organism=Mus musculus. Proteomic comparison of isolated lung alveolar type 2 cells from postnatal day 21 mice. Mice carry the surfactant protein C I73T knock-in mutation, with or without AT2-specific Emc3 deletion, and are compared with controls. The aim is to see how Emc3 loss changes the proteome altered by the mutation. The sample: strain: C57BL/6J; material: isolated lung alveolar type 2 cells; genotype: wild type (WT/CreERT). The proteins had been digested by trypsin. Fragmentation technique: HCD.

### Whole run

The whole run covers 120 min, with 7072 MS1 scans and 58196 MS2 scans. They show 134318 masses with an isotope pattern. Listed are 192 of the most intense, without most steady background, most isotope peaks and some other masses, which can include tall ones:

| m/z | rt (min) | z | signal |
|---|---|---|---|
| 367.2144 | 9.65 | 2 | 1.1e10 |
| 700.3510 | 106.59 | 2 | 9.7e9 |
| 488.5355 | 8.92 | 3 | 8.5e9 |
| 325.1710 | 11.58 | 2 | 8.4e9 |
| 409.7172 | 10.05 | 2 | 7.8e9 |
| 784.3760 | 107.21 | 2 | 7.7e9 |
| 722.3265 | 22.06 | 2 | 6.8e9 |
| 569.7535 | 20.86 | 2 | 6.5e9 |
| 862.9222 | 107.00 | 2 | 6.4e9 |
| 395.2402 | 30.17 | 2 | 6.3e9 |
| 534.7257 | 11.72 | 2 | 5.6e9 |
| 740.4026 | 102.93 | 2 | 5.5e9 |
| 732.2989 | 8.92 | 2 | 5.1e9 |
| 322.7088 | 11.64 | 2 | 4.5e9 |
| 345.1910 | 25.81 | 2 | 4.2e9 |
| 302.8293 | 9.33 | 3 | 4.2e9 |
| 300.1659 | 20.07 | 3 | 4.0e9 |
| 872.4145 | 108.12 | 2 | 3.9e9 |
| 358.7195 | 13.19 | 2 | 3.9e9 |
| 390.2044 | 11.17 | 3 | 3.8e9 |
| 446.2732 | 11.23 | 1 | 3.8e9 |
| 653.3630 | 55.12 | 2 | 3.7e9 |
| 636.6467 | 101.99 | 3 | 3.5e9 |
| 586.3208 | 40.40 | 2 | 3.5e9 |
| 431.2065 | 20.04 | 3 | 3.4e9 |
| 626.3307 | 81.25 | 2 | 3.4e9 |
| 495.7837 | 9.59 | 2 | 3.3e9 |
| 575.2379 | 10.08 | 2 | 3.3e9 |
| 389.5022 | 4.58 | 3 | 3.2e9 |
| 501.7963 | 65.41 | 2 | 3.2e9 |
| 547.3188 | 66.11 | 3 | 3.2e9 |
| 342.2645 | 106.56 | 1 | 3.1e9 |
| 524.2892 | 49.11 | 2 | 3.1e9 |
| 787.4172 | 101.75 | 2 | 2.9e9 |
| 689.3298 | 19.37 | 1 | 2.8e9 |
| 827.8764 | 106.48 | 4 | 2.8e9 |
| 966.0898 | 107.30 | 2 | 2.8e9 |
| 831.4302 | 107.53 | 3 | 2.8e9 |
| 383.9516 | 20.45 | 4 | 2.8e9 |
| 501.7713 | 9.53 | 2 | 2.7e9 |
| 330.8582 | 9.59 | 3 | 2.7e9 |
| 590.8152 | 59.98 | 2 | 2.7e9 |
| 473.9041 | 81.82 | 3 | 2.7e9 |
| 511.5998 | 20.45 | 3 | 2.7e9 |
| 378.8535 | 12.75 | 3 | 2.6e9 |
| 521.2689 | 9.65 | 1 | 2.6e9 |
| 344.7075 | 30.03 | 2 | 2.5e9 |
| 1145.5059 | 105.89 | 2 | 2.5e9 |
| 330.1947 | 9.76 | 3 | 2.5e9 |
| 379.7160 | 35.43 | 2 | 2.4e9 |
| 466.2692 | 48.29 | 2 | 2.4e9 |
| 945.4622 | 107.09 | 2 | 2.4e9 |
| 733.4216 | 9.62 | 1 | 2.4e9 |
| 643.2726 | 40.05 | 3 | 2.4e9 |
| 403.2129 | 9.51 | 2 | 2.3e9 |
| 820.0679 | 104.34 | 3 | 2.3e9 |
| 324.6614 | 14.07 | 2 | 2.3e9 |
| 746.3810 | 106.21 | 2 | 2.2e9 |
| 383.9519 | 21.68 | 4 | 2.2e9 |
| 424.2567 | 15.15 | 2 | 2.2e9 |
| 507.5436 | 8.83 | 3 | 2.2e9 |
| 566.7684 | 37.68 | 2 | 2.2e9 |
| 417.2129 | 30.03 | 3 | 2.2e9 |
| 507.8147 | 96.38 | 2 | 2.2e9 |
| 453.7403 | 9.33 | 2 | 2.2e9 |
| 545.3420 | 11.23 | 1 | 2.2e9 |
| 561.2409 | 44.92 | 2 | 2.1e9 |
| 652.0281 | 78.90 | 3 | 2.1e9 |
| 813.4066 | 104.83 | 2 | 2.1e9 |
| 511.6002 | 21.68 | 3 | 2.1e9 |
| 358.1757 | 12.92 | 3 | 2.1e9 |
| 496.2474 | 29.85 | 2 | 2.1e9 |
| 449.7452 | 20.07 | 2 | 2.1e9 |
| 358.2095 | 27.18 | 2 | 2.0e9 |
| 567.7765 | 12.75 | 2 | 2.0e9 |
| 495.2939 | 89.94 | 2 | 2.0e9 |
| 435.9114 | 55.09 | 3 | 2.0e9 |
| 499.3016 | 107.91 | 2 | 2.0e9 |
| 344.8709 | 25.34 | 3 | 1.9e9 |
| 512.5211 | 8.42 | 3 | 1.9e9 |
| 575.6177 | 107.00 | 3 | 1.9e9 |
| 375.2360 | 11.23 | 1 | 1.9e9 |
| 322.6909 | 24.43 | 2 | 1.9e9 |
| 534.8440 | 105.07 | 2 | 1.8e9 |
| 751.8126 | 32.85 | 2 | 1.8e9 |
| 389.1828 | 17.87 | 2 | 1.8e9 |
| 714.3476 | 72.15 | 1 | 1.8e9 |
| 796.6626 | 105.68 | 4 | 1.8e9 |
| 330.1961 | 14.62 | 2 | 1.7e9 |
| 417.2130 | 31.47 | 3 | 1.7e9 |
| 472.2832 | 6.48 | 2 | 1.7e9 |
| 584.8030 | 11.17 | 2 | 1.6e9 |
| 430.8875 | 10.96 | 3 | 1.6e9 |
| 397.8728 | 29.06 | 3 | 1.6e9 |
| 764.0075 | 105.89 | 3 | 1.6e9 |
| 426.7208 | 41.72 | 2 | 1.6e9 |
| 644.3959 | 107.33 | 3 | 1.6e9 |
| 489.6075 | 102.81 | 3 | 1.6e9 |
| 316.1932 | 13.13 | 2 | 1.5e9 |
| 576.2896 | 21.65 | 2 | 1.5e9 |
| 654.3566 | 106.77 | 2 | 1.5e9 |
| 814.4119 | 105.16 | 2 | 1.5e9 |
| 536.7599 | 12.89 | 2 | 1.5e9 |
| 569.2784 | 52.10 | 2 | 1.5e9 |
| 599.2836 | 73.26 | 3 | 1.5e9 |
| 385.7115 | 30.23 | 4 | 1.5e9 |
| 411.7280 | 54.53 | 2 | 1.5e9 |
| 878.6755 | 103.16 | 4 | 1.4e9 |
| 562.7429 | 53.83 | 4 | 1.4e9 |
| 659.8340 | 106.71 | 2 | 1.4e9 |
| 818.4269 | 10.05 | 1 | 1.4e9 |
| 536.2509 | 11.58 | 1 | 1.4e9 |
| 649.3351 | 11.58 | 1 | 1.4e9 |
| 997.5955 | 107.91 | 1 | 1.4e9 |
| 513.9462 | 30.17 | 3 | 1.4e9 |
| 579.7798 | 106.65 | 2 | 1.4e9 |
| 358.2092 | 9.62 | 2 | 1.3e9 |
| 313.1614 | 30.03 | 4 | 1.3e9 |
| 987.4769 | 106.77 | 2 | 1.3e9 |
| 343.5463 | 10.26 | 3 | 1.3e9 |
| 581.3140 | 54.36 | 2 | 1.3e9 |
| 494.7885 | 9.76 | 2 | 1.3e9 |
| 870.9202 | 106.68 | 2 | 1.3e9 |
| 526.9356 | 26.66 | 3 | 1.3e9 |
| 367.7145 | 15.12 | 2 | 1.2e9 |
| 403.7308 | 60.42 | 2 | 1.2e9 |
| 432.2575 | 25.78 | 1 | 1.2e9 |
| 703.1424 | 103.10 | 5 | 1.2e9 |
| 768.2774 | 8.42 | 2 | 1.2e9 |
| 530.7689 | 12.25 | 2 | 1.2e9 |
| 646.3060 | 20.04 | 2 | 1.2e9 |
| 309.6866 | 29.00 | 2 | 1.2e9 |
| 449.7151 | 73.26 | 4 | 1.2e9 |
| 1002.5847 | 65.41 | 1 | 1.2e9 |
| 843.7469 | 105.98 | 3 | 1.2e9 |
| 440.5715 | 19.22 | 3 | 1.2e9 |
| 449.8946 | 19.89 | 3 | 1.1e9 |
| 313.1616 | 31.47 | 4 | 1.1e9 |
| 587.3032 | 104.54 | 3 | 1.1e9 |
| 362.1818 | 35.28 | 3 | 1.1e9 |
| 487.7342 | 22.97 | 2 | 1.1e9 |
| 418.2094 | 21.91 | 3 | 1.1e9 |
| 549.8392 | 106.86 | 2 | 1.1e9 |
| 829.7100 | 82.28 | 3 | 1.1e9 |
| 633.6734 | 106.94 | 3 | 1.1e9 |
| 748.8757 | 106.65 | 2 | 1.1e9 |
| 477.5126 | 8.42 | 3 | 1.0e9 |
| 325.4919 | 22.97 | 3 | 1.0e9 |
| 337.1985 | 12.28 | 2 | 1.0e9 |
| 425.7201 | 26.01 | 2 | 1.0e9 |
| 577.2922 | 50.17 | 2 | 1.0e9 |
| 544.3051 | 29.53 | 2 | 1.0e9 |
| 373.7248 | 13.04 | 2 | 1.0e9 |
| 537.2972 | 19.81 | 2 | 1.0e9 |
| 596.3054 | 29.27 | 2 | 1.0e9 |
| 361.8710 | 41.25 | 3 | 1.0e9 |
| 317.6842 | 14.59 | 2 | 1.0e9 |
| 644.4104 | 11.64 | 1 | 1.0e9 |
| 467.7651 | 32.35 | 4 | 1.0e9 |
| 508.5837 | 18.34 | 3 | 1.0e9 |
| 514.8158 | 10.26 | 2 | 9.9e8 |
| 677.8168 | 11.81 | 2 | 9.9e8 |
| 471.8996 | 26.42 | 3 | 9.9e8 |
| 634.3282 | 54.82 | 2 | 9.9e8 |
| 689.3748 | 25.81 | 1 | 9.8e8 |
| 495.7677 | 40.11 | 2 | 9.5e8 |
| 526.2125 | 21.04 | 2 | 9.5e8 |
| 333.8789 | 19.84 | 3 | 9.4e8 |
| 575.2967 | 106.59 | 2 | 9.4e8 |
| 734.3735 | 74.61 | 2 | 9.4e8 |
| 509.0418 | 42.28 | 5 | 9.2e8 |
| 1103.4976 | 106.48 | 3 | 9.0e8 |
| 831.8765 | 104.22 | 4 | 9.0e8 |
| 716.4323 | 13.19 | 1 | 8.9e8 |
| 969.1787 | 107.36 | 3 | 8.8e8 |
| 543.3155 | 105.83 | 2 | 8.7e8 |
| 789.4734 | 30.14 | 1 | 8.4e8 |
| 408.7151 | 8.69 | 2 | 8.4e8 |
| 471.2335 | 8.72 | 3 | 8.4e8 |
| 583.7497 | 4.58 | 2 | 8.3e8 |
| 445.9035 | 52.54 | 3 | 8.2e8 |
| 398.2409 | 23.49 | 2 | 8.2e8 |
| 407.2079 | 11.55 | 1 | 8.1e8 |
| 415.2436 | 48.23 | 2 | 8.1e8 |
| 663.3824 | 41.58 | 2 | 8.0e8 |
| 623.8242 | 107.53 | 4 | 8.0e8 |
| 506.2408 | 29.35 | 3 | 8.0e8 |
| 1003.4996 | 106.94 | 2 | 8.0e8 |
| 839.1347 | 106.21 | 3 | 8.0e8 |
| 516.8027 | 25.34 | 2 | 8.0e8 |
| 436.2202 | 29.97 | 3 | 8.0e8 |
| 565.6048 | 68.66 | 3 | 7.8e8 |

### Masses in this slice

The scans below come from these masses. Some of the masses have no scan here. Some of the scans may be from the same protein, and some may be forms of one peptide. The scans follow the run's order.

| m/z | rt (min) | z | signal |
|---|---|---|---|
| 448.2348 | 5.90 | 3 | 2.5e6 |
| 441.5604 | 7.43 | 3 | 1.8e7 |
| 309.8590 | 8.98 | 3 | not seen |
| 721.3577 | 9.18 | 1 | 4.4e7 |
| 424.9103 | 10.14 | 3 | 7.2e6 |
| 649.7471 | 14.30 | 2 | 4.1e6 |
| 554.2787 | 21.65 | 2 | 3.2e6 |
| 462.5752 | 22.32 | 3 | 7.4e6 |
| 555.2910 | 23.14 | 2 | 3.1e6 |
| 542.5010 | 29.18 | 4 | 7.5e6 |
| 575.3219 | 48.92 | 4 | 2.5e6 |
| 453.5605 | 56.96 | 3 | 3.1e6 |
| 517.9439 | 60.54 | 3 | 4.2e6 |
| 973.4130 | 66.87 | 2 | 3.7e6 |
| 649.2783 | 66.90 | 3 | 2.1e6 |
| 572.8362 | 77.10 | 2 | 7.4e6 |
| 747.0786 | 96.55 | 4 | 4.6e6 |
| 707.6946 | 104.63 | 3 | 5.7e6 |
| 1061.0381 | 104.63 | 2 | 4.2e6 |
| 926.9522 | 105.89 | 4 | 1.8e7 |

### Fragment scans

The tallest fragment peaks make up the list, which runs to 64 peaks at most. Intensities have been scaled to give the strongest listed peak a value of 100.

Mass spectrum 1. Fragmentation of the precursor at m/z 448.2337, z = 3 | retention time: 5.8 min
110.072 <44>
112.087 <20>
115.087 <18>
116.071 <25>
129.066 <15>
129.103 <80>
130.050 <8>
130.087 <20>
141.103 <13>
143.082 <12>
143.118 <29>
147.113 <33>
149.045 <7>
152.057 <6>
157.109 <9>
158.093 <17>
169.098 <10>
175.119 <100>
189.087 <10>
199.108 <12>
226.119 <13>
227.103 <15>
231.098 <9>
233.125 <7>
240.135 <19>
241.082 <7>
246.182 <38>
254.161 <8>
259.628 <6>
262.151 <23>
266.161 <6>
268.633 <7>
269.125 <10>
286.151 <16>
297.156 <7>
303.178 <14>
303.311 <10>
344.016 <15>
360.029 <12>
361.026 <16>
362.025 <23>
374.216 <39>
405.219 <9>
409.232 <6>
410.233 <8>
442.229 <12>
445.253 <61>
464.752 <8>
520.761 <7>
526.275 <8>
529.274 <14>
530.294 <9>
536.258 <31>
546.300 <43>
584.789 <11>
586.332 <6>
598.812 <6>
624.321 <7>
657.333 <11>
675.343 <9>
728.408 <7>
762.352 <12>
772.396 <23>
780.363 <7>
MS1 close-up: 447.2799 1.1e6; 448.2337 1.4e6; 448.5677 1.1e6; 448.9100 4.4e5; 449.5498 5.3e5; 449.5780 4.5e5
Match: EERRPETAAQR, 99%
Fragment matches:
m/z 175.119: y1+
m/z 303.178: y2+
m/z 374.216: y3+
m/z 445.253: y4+
m/z 546.300: y5+
m/z 675.343: y6+
m/z 772.396: y7+
m/z 464.752: y8++
m/z 405.219: y10+++
m/z 286.151: b4++
m/z 520.761: b9++
m/z 584.789: b10++
m/z 157.109: y1-H2O+
m/z 158.093: y1-NH3+
m/z 529.274: y5-NH3+
m/z 657.333: y6-H2O+
m/z 598.812: y10-NH3++
m/z 241.082: b2-H2O+
m/z 780.363: b6-NH3+
m/z 231.098: a2+
m/z 442.229: precursor-H2O+++
m/z 112.087: R-NH3 immonium

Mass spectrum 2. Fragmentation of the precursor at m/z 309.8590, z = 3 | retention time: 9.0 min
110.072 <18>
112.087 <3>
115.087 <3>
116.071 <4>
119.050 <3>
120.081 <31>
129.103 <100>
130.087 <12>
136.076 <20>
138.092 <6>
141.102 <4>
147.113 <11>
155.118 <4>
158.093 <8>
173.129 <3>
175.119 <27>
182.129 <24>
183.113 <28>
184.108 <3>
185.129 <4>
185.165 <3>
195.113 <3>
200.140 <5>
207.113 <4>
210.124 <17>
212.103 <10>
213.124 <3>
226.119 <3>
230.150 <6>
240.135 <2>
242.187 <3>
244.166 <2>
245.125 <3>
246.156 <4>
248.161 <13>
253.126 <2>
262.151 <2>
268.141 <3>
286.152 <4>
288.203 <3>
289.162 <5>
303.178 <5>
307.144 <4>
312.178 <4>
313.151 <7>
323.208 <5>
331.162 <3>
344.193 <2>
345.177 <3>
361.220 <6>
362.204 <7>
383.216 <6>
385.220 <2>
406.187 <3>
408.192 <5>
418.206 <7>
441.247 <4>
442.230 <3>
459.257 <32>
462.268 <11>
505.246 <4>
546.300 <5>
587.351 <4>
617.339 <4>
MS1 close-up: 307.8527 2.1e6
Match: QVIKPNTK, 99%
Fragment matches:
m/z 147.113: y1+
m/z 248.161: y2+
m/z 362.204: y3+
m/z 459.257: y4+
m/z 587.351: y5+
m/z 129.103: y1-H2O+
m/z 130.087: y1-NH3+
m/z 230.150: y2-H2O+
m/z 116.071: y2-NH3++
m/z 344.193: y3-H2O+
m/z 345.177: y3-NH3+
m/z 441.247: y4-H2O+
m/z 442.230: y4-NH3+
m/z 210.124: b2-H2O+
m/z 323.208: b3-H2O+
m/z 200.140: a2+
m/z 313.151: int. PNT

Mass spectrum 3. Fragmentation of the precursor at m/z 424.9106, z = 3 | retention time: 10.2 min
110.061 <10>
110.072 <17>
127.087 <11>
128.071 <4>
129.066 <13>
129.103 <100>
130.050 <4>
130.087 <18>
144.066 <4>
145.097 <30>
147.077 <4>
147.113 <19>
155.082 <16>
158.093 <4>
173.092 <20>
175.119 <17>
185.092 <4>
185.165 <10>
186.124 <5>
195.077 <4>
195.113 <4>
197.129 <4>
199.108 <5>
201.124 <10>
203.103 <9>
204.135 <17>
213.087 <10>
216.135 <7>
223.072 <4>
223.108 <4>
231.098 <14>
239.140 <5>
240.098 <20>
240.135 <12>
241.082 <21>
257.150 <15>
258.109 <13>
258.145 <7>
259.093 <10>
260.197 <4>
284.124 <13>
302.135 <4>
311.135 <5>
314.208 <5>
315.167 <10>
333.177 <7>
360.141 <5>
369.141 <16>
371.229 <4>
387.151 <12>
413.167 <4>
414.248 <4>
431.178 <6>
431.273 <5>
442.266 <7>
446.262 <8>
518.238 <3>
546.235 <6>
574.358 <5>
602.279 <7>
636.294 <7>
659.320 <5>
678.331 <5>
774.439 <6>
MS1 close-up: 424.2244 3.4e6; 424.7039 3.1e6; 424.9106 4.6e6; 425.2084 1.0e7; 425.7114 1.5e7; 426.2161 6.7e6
Match: LKEQAEKIEGK, 90%
Fragment matches:
m/z 147.113: y1+
m/z 204.135: y2+
m/z 333.177: y3+
m/z 446.262: y4+
m/z 574.358: y5+
m/z 774.439: y7+
m/z 371.229: b3+
m/z 129.103: y1-H2O+
m/z 130.087: y1-NH3+
m/z 186.124: y2-H2O+
m/z 315.167: y3-H2O+

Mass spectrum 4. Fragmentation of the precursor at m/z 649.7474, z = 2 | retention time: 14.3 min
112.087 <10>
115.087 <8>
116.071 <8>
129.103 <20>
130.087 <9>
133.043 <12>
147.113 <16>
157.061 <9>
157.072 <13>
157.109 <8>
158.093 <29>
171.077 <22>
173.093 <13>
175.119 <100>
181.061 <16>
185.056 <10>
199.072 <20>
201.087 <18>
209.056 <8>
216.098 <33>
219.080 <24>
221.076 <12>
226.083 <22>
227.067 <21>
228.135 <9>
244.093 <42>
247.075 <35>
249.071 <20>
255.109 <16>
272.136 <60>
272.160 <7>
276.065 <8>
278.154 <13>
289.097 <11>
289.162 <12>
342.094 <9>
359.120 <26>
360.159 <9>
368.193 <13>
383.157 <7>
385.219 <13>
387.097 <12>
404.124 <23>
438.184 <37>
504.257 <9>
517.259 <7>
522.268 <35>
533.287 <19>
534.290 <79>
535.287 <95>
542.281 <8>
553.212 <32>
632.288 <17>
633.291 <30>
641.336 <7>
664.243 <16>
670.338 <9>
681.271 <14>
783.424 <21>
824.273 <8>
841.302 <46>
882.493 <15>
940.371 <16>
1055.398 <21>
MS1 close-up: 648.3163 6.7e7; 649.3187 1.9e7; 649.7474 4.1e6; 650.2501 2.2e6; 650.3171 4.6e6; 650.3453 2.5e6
Match: NEDVC[Carbamidomethyl]QDC[Carbamidomethyl]MK, 99%
Fragment matches:
m/z 147.113: y1+
m/z 278.154: y2+
m/z 438.184: y3+
m/z 553.212: y4+
m/z 681.271: y5+
m/z 841.302: y6+
m/z 940.371: y7+
m/z 1055.398: y8+
m/z 244.093: b2+
m/z 359.120: b3+
m/z 129.103: y1-H2O+
m/z 130.087: y1-NH3+
m/z 664.243: y5-NH3+
m/z 824.273: y6-NH3+
m/z 226.083: b2-H2O+
m/z 227.067: b2-NH3+
m/z 342.094: b3-NH3+
m/z 216.098: a2+
m/z 404.124: int. C[Carbamidomethyl]QD
m/z 133.043: C(cam) immonium

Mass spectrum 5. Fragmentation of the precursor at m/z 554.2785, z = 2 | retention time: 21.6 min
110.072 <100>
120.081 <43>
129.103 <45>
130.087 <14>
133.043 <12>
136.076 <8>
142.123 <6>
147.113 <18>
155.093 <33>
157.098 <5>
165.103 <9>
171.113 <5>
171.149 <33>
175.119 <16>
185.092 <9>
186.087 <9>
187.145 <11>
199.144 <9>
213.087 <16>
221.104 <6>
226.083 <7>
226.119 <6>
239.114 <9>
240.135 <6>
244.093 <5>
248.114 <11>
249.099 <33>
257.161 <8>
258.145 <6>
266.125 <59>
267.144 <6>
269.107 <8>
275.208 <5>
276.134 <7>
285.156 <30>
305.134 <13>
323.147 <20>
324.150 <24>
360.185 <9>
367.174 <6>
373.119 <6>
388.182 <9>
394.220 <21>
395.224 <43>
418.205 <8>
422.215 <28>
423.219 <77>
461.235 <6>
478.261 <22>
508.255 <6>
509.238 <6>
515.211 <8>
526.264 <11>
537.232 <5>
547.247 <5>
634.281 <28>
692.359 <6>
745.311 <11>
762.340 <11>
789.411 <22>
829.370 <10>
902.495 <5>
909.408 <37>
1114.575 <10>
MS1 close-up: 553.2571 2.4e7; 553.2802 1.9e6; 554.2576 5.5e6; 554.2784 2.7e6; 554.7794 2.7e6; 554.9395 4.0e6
Match: VVFQSENER, 99%
Fragment matches:
m/z 175.119: y1+
m/z 418.205: y3+
m/z 547.247: y4+
m/z 634.281: y5+
m/z 762.340: y6+
m/z 909.408: y7+
m/z 199.144: b2+
m/z 745.311: y6-NH3+
m/z 171.149: a2+
m/z 120.081: F immonium

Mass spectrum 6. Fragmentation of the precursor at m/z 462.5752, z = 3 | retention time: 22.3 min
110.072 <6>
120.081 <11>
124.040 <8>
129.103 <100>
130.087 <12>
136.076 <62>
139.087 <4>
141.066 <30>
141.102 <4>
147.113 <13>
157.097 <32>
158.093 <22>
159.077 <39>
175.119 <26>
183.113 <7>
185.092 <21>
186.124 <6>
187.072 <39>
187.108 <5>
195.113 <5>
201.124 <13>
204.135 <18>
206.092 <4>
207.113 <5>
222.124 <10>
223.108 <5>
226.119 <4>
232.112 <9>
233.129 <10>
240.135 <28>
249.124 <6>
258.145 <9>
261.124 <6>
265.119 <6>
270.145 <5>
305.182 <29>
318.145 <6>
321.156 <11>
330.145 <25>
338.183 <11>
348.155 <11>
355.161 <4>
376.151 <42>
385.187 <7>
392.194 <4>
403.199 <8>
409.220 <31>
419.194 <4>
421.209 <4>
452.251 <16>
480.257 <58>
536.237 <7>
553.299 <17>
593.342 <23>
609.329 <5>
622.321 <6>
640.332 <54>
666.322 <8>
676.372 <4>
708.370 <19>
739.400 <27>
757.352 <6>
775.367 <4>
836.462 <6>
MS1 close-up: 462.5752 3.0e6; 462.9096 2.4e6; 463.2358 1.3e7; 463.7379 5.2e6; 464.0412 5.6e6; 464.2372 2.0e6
Match: EKYEKDIAAYR, 99%
Fragment matches:
m/z 175.119: y1+
m/z 338.183: y2+
m/z 409.220: y3+
m/z 480.257: y4+
m/z 593.342: y5+
m/z 708.370: y6+
m/z 836.462: y7+
m/z 258.145: b2+
m/z 421.209: b3+
m/z 158.093: y1-NH3+
m/z 321.156: y2-NH3+
m/z 392.194: y3-NH3+
m/z 240.135: b2-H2O+
m/z 403.199: b3-H2O+
m/z 775.367: b6-H2O+
m/z 536.237: int. YEKD
m/z 136.076: Y immonium
Another precursor seems to contribute: GEVSTFTGK, 2+, precursor 463.24. Ions: y1+ 147.113, b2+ 187.072, y2+ 204.135, y3+ 305.182, y4+ 452.251, y5+ 553.299, y6+ 640.332, y7+ 739.400

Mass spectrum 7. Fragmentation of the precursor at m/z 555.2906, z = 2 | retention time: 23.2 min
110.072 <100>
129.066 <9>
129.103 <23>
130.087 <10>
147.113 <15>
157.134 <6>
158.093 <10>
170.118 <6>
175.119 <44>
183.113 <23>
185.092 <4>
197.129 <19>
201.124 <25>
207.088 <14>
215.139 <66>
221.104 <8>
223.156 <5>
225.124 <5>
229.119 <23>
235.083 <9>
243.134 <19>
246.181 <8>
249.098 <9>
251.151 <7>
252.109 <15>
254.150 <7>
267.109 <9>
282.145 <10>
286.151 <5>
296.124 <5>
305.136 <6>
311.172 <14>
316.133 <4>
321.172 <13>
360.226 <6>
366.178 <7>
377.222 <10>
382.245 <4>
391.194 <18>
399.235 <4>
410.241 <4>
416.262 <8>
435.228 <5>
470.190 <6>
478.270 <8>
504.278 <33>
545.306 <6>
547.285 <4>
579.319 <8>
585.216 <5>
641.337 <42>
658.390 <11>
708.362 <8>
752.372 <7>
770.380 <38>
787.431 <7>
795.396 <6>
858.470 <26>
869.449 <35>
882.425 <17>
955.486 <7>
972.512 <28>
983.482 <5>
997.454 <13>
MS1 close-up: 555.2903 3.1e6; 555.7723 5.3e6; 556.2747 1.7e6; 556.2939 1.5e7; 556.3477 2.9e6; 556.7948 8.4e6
Match: HNAELELQR, 99%
Fragment matches:
m/z 175.119: y1+
m/z 416.262: y3+
m/z 545.306: y4+
m/z 658.390: y5+
m/z 787.431: y6+
m/z 858.470: y7+
m/z 972.512: y8+
m/z 252.109: b2+
m/z 158.093: y1-NH3+
m/z 286.151: y2-NH3+
m/z 399.235: y3-NH3+
m/z 955.486: y8-NH3+
m/z 235.083: b2-NH3+
m/z 305.136: b3-H2O+
m/z 110.072: H immonium
Another precursor seems to contribute: LDSSETTMVK, 2+, precursor 555.77. Ions: y1+ 147.113, b2+ 229.119, y2+ 246.181, y3+ 377.222, y4+ 478.270, y5+ 579.319, y6+ 708.362, y7+ 795.396, y8+ 882.425, y9+ 997.454

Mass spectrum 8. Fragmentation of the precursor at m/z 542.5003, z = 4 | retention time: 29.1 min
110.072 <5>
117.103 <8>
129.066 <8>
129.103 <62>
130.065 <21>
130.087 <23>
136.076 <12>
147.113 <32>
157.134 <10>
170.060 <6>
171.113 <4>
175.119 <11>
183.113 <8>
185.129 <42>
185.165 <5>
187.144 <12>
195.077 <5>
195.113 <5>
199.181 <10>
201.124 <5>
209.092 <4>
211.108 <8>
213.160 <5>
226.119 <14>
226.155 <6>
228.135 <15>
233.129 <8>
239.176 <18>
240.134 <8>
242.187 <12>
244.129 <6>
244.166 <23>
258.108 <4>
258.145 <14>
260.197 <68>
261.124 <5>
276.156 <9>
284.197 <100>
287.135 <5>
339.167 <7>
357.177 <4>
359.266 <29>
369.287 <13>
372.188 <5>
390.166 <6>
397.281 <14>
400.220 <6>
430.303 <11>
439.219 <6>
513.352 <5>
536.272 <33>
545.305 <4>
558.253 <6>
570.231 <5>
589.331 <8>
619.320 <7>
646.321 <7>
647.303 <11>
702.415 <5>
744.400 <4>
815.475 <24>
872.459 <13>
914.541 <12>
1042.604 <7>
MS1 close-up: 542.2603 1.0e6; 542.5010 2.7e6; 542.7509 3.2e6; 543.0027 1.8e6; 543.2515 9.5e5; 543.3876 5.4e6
Match: [Carbamidomethyl]-LGEMWNNTAADDKQPYEK, 35%
Fragment matches:
m/z 147.113: y1+
m/z 276.156: y2+
m/z 439.219: y3+
m/z 536.272: y4+
m/z 171.113: b1+
m/z 228.135: b2+
m/z 357.177: b3+
m/z 129.103: y1-H2O+
m/z 130.087: y1-NH3+
m/z 258.145: y2-H2O+
m/z 211.108: y3-H2O++
m/z 646.321: y5-H2O+
m/z 647.303: y5-NH3+
m/z 339.167: b3-H2O+
m/z 226.119: int. TAA-H2O
m/z 244.129: int. TAA
m/z 258.108: int. AAD
m/z 287.135: int. NTA
m/z 372.188: int. DKQ
m/z 390.166: int. PYE
m/z 136.076: Y immonium

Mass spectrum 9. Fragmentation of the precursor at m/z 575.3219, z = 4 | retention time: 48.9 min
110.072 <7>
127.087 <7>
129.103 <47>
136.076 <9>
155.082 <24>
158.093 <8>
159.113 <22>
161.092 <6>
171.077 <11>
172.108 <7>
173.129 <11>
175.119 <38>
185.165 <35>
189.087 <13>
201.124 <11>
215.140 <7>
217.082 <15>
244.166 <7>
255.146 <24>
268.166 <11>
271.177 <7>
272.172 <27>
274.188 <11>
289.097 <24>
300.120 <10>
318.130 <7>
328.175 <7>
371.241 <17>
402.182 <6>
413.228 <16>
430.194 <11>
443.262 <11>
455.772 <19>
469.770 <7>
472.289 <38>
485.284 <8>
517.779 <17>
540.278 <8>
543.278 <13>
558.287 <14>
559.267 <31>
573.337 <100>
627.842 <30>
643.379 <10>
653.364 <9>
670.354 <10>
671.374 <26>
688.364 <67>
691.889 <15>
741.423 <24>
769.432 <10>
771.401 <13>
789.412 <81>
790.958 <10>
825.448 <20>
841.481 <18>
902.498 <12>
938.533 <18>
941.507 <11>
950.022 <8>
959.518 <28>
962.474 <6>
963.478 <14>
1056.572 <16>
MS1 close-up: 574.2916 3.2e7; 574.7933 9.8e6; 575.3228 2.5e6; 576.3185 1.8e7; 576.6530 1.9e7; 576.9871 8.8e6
Match: IVTSSETVVKPMTRPQAINAR, 90%
Fragment matches:
m/z 175.119: y1+
m/z 769.432: y7+
m/z 627.842: y11++
m/z 691.889: y12++
m/z 741.423: y13++
m/z 790.958: y14++
m/z 841.481: y15++
m/z 158.093: y1-NH3+
m/z 185.165: a2+
Another precursor seems to contribute: KGEKDIPGLTDTTVPR, 3+, precursor 576.32. Ions: y2+ 272.172, y3+ 371.241, b4+ 443.262, y4+ 472.289, b5+ 558.287, y5+ 573.337, b6+ 671.374, y6+ 688.364, y7+ 789.412, b8+ 825.448, y8+ 902.498, b9+ 938.533, y9+ 959.518, y10+ 1056.572

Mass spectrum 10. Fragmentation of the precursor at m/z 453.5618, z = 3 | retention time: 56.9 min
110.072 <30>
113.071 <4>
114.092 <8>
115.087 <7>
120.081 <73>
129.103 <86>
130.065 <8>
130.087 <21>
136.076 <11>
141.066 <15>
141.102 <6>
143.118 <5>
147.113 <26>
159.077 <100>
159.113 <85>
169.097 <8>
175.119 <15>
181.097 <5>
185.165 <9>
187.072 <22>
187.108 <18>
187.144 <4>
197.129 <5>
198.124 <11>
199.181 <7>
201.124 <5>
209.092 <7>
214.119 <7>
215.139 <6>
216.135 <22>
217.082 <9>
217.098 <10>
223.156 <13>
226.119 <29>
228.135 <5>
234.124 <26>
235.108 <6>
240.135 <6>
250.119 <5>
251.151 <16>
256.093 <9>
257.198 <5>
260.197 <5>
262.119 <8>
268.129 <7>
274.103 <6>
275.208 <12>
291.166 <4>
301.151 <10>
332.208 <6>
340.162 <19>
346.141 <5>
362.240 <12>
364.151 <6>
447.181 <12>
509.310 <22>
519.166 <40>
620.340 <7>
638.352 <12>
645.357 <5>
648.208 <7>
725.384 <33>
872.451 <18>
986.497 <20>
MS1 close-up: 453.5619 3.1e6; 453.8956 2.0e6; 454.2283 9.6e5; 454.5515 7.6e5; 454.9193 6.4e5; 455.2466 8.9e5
Match: DASVNFSEFSKK, 99%
Fragment matches:
m/z 147.113: y1+
m/z 275.208: y2+
m/z 362.240: y3+
m/z 509.310: y4+
m/z 638.352: y5+
m/z 725.384: y6+
m/z 872.451: y7+
m/z 986.497: y8+
m/z 187.072: b2+
m/z 274.103: b3+
m/z 129.103: y1-H2O+
m/z 130.087: y1-NH3+
m/z 257.198: y2-H2O+
m/z 620.340: y5-H2O+
m/z 256.093: b3-H2O+
m/z 159.077: a2+
m/z 301.151: int. SVN
m/z 346.141: int. FSE-H2O
m/z 364.151: int. FSE
m/z 120.081: F immonium

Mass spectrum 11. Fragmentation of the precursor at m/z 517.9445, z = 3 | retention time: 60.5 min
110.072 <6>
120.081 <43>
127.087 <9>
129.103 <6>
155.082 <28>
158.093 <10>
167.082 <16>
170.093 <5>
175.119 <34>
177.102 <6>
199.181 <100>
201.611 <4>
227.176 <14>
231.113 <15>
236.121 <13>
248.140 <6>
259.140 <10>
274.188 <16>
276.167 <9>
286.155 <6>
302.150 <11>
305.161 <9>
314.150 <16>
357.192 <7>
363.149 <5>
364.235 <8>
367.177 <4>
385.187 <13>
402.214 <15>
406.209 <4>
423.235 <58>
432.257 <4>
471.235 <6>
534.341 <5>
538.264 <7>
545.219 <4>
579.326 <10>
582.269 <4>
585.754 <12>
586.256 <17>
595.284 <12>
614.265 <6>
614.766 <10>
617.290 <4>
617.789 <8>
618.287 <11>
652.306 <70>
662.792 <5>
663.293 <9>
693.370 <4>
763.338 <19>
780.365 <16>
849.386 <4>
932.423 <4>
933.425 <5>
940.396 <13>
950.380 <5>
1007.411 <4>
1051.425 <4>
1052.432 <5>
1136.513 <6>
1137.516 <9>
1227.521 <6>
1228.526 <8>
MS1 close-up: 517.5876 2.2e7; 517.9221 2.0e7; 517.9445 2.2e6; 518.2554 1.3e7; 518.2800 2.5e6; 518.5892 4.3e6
Match: LLHVAVSDVNDDVR, 90%
Fragment matches:
m/z 175.119: y1+
m/z 274.188: y2+
m/z 618.287: y5+
m/z 227.176: b2+
m/z 364.235: b3+
m/z 534.341: b5+
m/z 158.093: y1-NH3+
m/z 199.181: a2+
m/z 110.072: H immonium

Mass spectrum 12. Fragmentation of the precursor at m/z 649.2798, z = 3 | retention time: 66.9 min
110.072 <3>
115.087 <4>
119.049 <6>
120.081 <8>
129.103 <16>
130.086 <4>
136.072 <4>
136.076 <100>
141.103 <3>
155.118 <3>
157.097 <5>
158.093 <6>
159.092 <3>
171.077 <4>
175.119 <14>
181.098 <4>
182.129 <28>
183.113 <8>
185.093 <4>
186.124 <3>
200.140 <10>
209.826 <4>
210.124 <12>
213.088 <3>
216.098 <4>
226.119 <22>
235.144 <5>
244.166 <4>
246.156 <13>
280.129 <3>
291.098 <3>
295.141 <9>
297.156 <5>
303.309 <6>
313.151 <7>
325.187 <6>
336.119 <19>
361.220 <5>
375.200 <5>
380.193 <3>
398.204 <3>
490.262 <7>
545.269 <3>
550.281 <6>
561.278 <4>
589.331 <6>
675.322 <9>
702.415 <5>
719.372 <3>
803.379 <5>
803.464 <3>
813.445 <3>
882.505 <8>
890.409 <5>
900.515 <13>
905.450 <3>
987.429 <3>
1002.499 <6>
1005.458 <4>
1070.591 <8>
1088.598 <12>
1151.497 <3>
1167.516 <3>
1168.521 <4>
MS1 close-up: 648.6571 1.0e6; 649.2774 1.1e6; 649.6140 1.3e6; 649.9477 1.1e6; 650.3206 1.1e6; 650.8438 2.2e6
Match: DGYMPSQYNSQNWEAR, 99%
Fragment matches:
m/z 175.119: y1+
m/z 246.156: y2+
m/z 375.200: y3+
m/z 561.278: y4+
m/z 675.322: y5+
m/z 803.379: y6+
m/z 890.409: y7+
m/z 1167.516: y9+
m/z 336.119: b3+
m/z 158.093: y1-NH3+
m/z 987.429: y8-NH3+
m/z 295.141: int. PSQ-H2O
m/z 313.151: int. PSQ
m/z 136.076: Y immonium
m/z 159.092: W immonium
m/z 1168.521: y9+ 13C

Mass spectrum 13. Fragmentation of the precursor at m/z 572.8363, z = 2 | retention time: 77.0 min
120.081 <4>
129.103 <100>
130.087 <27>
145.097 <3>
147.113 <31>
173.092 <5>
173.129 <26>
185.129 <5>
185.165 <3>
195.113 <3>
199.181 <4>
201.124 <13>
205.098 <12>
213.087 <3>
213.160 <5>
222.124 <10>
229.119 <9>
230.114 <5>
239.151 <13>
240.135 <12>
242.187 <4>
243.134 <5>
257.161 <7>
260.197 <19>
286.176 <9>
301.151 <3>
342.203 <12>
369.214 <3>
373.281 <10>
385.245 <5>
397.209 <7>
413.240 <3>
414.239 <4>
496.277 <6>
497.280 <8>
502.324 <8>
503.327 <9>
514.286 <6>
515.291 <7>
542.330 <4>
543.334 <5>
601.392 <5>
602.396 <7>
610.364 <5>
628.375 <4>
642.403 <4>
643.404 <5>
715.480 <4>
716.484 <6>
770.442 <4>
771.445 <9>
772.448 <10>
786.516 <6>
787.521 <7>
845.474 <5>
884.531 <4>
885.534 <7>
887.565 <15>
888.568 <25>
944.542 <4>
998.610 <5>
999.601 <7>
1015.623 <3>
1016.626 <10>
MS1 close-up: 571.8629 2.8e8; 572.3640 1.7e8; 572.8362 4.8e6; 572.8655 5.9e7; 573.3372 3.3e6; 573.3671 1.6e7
Match: TVVTEAGNLLK, 98%
Fragment matches:
m/z 147.113: y1+
m/z 260.197: y2+
m/z 373.281: y3+
m/z 845.474: y8+
m/z 944.542: y9+
m/z 201.124: b2+
m/z 129.103: y1-H2O+
m/z 130.087: y1-NH3+
m/z 242.187: y2-H2O+
m/z 414.239: y8-H2O++
m/z 173.129: a2+

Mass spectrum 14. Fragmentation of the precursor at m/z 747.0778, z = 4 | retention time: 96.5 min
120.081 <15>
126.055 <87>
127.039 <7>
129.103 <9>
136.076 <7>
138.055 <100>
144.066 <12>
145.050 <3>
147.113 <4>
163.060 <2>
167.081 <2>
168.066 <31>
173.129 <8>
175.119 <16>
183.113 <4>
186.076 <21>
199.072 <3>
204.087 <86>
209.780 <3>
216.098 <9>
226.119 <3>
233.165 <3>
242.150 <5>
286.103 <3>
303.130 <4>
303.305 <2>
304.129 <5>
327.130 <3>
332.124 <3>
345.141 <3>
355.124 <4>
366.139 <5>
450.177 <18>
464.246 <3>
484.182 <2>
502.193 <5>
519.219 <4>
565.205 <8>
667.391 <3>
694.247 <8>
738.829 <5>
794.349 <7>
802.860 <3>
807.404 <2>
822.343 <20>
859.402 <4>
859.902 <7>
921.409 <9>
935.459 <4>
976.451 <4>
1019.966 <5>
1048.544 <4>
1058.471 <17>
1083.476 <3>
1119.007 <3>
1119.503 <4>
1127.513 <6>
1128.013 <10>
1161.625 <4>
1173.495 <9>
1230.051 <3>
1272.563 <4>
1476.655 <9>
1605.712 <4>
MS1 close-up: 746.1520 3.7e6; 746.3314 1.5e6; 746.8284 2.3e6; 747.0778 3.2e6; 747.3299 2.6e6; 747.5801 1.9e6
Match: unidentified

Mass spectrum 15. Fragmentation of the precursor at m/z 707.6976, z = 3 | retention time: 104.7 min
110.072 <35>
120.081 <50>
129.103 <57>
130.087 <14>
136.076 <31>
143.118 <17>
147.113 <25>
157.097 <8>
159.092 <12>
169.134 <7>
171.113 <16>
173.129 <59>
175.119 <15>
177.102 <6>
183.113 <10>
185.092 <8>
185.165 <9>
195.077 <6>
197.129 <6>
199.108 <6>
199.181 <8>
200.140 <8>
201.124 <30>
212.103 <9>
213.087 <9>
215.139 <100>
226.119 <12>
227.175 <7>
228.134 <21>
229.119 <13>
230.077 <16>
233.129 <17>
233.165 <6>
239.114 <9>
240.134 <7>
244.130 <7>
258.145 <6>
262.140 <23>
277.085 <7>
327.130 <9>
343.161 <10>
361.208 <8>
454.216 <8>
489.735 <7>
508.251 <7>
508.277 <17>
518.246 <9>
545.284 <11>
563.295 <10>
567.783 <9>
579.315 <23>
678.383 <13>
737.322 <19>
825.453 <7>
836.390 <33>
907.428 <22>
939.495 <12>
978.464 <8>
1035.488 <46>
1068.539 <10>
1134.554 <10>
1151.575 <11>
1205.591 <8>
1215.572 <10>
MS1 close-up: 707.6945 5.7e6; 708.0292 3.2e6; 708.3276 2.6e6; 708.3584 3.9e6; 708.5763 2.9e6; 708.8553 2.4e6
Match: AVEHADGGVAAGVAVLDNPYPV, 90%
Fragment matches:
m/z 215.139: y2+
m/z 171.113: b2+
m/z 508.251: b5+
m/z 737.322: b8+
m/z 836.390: b9+
m/z 907.428: b10+
m/z 454.216: b10++
m/z 978.464: b11+
m/z 489.735: b11++
m/z 1035.488: b12+
m/z 518.246: b12++
m/z 1134.554: b13+
m/z 567.783: b13++
m/z 1205.591: b14+
m/z 197.129: y2-H2O+
m/z 143.118: a2+
m/z 228.134: int. GVA
m/z 230.077: int. DGG
m/z 327.130: int. DNP
m/z 343.161: int. LDN
m/z 110.072: H immonium
m/z 136.076: Y immonium

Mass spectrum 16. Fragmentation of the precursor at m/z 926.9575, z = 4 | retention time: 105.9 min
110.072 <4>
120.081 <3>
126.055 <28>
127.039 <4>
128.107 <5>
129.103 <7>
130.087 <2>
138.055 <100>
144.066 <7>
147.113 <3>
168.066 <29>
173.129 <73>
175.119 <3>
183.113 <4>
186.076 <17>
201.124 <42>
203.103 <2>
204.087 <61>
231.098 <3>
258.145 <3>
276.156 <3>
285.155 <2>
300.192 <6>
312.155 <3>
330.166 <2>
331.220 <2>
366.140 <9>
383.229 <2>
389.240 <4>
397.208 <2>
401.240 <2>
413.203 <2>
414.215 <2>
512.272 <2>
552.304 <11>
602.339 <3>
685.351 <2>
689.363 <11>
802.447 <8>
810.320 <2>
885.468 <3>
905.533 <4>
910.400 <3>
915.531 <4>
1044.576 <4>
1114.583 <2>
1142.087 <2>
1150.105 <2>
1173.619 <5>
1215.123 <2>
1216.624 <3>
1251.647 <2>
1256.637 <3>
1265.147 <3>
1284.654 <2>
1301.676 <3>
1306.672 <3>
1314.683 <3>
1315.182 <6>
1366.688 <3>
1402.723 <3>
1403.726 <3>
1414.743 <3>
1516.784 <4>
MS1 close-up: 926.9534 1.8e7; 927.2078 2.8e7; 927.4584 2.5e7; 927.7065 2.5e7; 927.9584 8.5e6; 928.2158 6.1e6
Match: unidentified

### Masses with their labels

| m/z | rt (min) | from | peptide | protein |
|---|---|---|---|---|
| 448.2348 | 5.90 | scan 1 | EERRPETAAQR | Ero1a |
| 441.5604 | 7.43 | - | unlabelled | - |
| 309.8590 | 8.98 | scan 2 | QVIKPNTK | Myo5c |
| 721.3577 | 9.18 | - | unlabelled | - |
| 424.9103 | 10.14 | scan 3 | LKEQAEKIEGK | Myo5c |
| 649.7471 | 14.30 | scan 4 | NEDVC[Carbamidomethyl]QDC[Carbamidomethyl]MK | Psap |
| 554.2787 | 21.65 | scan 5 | VVFQSENER | Myo5c |
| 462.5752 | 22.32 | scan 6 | EKYEKDIAAYR | Hmgb1 (or a close relative) |
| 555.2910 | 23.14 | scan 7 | HNAELELQR | Myo5c |
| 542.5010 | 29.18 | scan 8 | [Carbamidomethyl]-LGEMWNNTAADDKQPYEK (only a guess) | Hmgb1, if the peptide is right |
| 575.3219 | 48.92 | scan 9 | IVTSSETVVKPMTRPQAINAR | Myo5c |
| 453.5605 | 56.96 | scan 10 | DASVNFSEFSKK | Hmgb1 |
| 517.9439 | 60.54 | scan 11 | LLHVAVSDVNDDVR | Psmd1 |
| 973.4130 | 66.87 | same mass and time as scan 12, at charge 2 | DGYMPSQYNSQNWEAR | Gss |
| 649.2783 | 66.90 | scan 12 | DGYMPSQYNSQNWEAR | Gss |
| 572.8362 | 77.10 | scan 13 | TVVTEAGNLLK | Psap |
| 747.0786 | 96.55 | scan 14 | unlabelled | - |
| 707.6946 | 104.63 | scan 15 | AVEHADGGVAAGVAVLDNPYPV | Gss |
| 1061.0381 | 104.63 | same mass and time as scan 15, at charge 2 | AVEHADGGVAAGVAVLDNPYPV | Gss |
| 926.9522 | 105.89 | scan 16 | unlabelled | - |

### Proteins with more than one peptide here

- Scans 2, 3, 5, 7 and 9: 5 peptides of Unconventional myosin-Va (Myo5c, E9Q1F5). These scans cover residues 247-255, 378-398, 611-618, 964-972 and 1232-1242 of its 1742 residues.
- Scans 4 and 13: 2 peptides of Prosaposin (Psap, Q61207). These scans cover residues 68-78 and 193-202 of its 557 residues.
- Scans 6 and 10: 2 peptides of High mobility group protein B1 (Hmgb1, P63158). These scans cover residues 33-44 and 153-163 of its 215 residues. 1 of the peptides could also come from a close relative. Scan 8 may belong here too.
- Scans 12 and 15: 2 peptides of Glutathione synthetase (Gss, P51855). These scans cover residues 268-283 and 453-474 of its 474 residues.